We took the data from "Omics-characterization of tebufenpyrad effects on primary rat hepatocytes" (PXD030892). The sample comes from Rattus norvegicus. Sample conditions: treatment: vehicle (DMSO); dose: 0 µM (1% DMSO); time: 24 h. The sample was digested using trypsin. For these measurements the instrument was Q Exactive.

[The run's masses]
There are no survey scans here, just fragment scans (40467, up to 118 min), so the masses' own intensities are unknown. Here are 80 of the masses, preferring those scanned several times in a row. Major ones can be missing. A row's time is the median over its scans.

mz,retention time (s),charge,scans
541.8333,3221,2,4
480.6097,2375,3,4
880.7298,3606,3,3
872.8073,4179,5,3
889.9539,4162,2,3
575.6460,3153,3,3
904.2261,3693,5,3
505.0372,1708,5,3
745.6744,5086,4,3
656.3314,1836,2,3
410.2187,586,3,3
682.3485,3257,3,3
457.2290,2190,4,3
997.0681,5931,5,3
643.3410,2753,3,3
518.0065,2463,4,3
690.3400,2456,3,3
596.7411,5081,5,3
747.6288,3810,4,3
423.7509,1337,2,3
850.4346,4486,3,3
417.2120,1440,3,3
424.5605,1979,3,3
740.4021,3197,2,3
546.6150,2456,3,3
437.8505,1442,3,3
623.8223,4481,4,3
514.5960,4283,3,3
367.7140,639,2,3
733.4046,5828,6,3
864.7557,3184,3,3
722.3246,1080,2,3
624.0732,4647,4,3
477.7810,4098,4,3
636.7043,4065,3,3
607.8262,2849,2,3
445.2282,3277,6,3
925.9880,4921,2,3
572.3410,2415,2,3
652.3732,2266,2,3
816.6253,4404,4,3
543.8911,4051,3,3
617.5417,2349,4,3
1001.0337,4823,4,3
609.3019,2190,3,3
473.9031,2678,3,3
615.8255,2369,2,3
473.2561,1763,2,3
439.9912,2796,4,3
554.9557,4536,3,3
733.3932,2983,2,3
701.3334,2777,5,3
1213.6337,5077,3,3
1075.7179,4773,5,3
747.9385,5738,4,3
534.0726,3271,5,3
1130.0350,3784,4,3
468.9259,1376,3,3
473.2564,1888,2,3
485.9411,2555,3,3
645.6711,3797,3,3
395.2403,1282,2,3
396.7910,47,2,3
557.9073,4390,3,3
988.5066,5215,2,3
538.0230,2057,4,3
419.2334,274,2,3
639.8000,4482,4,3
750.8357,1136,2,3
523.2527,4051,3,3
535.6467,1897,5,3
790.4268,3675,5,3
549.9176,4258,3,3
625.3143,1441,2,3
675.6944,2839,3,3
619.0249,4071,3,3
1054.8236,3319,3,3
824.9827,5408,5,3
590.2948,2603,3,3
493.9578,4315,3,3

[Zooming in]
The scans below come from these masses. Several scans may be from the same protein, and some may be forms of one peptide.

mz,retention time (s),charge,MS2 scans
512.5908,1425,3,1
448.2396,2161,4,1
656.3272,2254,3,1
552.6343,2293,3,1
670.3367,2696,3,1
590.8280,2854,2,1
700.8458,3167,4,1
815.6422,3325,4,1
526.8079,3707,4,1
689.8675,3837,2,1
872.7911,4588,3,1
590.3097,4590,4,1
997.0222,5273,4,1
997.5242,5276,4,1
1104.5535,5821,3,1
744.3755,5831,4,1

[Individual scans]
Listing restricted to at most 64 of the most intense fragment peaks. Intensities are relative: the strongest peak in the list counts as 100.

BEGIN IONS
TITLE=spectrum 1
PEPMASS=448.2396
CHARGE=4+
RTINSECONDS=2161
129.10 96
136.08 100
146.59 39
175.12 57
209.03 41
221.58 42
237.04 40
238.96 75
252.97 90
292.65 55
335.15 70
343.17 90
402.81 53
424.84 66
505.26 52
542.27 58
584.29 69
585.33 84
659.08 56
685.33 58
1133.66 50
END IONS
Fragment matches: 175.12: y1; 584.29: y5; 292.65: y5^2; 685.33: y6; 343.17: y6^2; 585.33: b5
Possible sequences:
- LREVSISAFTTHSQGR picked at isotope +1 [highly likely]

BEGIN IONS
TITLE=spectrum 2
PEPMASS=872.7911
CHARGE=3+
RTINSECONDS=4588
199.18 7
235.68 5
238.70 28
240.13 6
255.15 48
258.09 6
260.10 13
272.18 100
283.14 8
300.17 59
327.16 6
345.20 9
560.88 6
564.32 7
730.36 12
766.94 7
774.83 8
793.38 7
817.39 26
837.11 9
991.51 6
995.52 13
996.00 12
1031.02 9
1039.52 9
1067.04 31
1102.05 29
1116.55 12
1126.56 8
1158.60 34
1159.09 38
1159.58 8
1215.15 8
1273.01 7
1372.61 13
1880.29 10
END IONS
Fragment matches: 730.36: y6; 817.39: y7; 995.52: y17^2; 1031.02: y18^2; 1102.05: y20^2; 1158.60: y21^2; 1215.15: y22^2; 300.17: b2; 272.18: a2
Possible sequences:
- WLLAAAGVEFEEKLIQSPEDLEK picked at isotope +1 [highly likely]

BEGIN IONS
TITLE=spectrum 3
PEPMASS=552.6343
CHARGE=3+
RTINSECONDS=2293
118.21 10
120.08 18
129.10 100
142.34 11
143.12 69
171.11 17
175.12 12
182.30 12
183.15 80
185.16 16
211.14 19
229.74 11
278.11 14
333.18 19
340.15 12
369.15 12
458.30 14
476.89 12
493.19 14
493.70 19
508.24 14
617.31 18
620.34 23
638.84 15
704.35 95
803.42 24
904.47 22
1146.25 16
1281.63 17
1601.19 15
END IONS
Fragment matches: 175.12: y1; 617.31: y5; 704.35: y6; 803.42: y7; 904.47: y8; 171.11: b2; 508.24: y9-NH3^2; 143.12: a2; 120.08: imm. F
Possible sequences:
- AVPLGSVQTVSGHTFR [highly likely]

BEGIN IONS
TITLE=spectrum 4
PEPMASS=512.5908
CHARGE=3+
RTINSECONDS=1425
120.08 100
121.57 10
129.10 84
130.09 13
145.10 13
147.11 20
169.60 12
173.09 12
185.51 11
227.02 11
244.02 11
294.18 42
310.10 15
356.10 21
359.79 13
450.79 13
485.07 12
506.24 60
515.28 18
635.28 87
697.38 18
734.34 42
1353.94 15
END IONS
Fragment matches: none
Possible sequences: unknown

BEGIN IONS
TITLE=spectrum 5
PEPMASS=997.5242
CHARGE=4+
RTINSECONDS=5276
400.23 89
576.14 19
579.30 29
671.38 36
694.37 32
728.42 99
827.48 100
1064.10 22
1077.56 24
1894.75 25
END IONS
Fragment matches: 400.23: y3; 671.38: y6; 728.42: y7; 827.48: y8; 579.30: b5; 694.37: b13^2
Possible sequences:
- RHDGLPGLAVQWGAIGDVGIILEAMGTNDTVVGGTLPQR picked at isotope +3 [less likely]
- RHDGLPGLAVQWGAIGDVGIILEAMGTN[+0.9840]DTVVGGTLPQR picked at isotope +2 [less likely]

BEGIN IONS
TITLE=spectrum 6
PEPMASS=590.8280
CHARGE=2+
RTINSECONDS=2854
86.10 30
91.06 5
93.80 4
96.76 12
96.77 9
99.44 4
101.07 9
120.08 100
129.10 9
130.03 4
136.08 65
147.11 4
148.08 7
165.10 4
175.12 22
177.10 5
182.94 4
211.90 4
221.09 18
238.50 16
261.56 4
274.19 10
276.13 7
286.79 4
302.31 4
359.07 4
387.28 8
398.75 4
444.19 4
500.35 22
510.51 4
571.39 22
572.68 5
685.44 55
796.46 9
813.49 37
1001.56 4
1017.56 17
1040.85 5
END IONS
Fragment matches: 175.12: y1; 274.19: y2; 387.28: y3; 276.13: b2; 86.10: imm. L/I; 101.07: imm. Q; 120.08: imm. F
Possible sequences:
- FQGFSVQLVR [less likely]

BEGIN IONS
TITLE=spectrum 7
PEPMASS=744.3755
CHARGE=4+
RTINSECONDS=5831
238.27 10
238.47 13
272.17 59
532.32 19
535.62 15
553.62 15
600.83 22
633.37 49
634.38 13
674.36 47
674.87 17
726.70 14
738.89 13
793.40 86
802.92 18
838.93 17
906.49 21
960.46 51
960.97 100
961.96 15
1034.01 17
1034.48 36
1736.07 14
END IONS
Fragment matches: 272.17: y2; 532.32: y4; 633.37: y5; 793.40: y6; 906.49: y7; 600.83: b10^2; 674.36: b11^2; 802.92: b13^2; 535.62: b13^3; 960.46: b16^2; 1034.01: b17^2; 960.97: b16^2+i
Possible sequences:
- KQVDAFRQNLFQEAEDFLC[+57.0215]TFLPR picked at isotope +2 [highly likely]

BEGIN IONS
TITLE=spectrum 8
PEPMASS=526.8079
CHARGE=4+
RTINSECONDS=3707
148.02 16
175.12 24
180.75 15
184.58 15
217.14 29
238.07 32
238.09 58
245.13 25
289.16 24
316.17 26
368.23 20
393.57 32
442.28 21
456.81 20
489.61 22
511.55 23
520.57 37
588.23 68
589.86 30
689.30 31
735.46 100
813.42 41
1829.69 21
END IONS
Fragment matches: 175.12: y1; 442.28: y4; 735.46: y7; 368.23: y7^2; 589.86: y11^2; 393.57: y11^3; 813.42: b8; 489.61: b14^3; 316.17: internal-PFA
Possible sequences:
- SGIHTFLGIPFAKPPVGPLR [highly likely]

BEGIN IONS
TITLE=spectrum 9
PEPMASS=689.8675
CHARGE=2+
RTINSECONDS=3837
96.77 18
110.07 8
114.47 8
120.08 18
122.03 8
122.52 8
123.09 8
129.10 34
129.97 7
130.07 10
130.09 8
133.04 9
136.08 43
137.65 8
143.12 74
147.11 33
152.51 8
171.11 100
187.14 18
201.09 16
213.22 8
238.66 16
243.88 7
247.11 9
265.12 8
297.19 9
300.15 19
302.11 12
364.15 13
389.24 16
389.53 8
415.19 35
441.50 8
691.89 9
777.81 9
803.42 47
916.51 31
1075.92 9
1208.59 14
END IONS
Fragment matches: 147.11: y1; 389.24: y3; 803.42: y6; 916.51: y7; 1208.59: y9; 171.11: b2; 300.15: b3; 129.10: y1-H2O; 130.09: y1-NH3; 143.12: a2; 201.09: internal-AE; 364.15: internal-AEY; 415.19: internal-IDW; 136.08: imm. Y
Possible sequences:
- VAEYIDWILEK [almost certain]

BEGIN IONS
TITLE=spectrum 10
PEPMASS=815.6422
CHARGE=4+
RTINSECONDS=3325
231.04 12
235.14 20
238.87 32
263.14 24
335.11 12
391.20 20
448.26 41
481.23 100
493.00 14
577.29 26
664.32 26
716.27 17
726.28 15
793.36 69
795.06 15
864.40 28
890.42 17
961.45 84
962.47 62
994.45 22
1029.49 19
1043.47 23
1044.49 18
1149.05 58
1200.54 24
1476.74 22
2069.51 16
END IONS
Fragment matches: 577.29: y5; 664.32: y6; 793.36: y7; 864.40: y8; 961.45: y9; 481.23: y9^2; 263.14: b2; 391.20: b3; 1043.47: b17^2; 235.14: a2
Possible sequences:
- VYQWEDPDSKLFDHPEVPIPAESESVSR picked at isotope +3 [highly likely]

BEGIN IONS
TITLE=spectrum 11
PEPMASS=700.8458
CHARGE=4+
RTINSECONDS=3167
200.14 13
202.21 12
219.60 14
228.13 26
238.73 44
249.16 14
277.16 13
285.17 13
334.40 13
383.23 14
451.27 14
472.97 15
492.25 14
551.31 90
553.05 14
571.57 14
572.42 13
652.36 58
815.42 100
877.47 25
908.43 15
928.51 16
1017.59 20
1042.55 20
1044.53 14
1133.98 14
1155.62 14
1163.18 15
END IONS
Fragment matches: 383.23: y3; 551.31: y5; 652.36: y6; 815.42: y7; 928.51: y8; 1042.55: y9; 1155.62: y10; 451.27: b4; 877.47: b8; 228.13: internal-LN; 277.16: internal-LY; 492.25: internal-NIYT
Possible sequences:
- LTVHPTPMSEDC[+57.0215]LYLNIYTPAHAR picked at isotope +1 [highly likely]

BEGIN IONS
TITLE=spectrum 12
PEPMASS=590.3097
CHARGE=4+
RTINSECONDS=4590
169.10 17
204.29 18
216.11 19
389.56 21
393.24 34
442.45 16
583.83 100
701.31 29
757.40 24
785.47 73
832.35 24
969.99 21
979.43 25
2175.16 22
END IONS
Fragment matches: 583.83: y10^2; 389.56: y10^3; 701.31: b6; 832.35: b7; 979.43: b8; 169.10: internal-PA
Possible sequences:
- HMLGDFMFVIPALQVAHFQR picked at isotope +1 [highly likely]

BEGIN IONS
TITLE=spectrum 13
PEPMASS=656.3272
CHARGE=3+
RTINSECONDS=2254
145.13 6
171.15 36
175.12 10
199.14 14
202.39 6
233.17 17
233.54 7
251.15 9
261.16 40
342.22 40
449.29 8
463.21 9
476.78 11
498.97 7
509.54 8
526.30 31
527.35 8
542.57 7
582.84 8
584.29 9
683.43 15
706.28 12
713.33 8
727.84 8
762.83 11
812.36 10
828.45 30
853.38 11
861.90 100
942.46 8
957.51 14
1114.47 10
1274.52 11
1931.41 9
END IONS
Fragment matches: 828.45: y8; 957.51: y9; 199.14: b2; 449.29: b4; 861.90: b16^2; 853.38: b16-NH3^2; 171.15: a2
Possible sequences:
- VVLHC[+57.0215]GDTQESARGPDIL [highly likely]

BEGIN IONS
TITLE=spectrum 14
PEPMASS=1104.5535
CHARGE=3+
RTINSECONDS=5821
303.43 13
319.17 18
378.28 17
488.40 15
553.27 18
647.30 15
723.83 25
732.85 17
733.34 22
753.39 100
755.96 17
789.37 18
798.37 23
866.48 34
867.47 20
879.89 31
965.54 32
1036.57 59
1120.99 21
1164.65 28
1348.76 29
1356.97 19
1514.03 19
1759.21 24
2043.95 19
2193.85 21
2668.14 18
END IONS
Fragment matches: none
Possible sequences: no reliable match

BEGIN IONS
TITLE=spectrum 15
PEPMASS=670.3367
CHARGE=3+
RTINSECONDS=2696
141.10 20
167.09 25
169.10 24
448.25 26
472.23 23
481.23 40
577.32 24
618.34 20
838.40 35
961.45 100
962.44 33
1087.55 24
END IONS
Fragment matches: 448.25: y4; 961.45: y9; 481.23: y9^2; 838.40: b7; 472.23: y9-H2O^2; 141.10: internal-PA-CO; 169.10: internal-PA
Possible sequences:
- LFDHPEVPIPAESESVSR [about even]

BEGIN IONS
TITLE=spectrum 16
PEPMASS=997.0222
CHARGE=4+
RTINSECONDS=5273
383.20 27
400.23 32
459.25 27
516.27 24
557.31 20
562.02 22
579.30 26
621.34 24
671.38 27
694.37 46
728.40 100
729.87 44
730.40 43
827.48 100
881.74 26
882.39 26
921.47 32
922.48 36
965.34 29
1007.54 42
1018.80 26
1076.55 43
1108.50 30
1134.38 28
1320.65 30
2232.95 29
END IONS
Fragment matches: 400.23: y3; 671.38: y6; 728.40: y7; 827.48: y8; 579.30: b5; 459.25: b9^2; 694.37: b13^2; 729.87: b14^2; 383.20: y3-NH3; 921.47: y18-H2O^2
Possible sequences:
- RHDGLPGLAVQWGAIGDVGIILEAMGTN[+0.9840]DTVVGGTLPQR [less likely]
- RHDGLPGLAVQWGAIGDVGIILEAMGTNDTVVGGTLPQR picked at isotope +1 [less likely]

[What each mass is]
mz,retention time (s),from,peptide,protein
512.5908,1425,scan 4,not assigned,-
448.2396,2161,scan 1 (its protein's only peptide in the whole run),LREVSISAFTTHSQGR picked at isotope +1,Tsku (rests on one peptide)
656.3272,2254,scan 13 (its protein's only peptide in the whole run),VVLHC[+57.0215]GDTQESARGPDIL,Tsku (rests on one peptide)
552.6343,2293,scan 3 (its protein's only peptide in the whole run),AVPLGSVQTVSGHTFR,Sepsecs (rests on one peptide)
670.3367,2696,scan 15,LFDHPEVPIPAESESVSR (uncertain),"Fasn, if the peptide is right"
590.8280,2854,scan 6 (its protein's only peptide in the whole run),FQGFSVQLVR (only a guess),"Dyrk3, if the peptide is right (rests on one peptide)"
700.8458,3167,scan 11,LTVHPTPMSEDC[+57.0215]LYLNIYTPAHAR picked at isotope +1,Ces2a
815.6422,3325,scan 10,VYQWEDPDSKLFDHPEVPIPAESESVSR picked at isotope +3,Fasn
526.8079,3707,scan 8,SGIHTFLGIPFAKPPVGPLR,Ces2a
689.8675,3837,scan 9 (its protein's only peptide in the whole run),VAEYIDWILEK,Klkb1 (rests on one peptide)
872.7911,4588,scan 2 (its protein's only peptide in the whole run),WLLAAAGVEFEEKLIQSPEDLEK picked at isotope +1,Gsta2 (rests on one peptide)
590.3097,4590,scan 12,HMLGDFMFVIPALQVAHFQR picked at isotope +1,Ces2a
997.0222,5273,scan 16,RHDGLPGLAVQWGAIGDVGIILEAMGTN[+0.9840]DTVVGGTLPQR (only a guess),"Fasn, if the peptide is right"
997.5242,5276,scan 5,RHDGLPGLAVQWGAIGDVGIILEAMGTNDTVVGGTLPQR picked at isotope +3 (only a guess),"Fasn, if the peptide is right"
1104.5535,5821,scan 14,not assigned,-
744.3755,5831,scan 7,KQVDAFRQNLFQEAEDFLC[+57.0215]TFLPR picked at isotope +2,Psme2

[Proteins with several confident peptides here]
- Scans 1 and 13: 2 peptides of Tsukushi (Tsku, Q6QMY6). These scans cover residues 144-159 and 336-353 of its 353 residues.
- Scans 8, 11 and 12: 3 peptides of Pyrethroid hydrolase Ces2a (Ces2a, Q8K3R0). These scans cover residues 53-72, 111-134 and 408-427 of its 558 residues.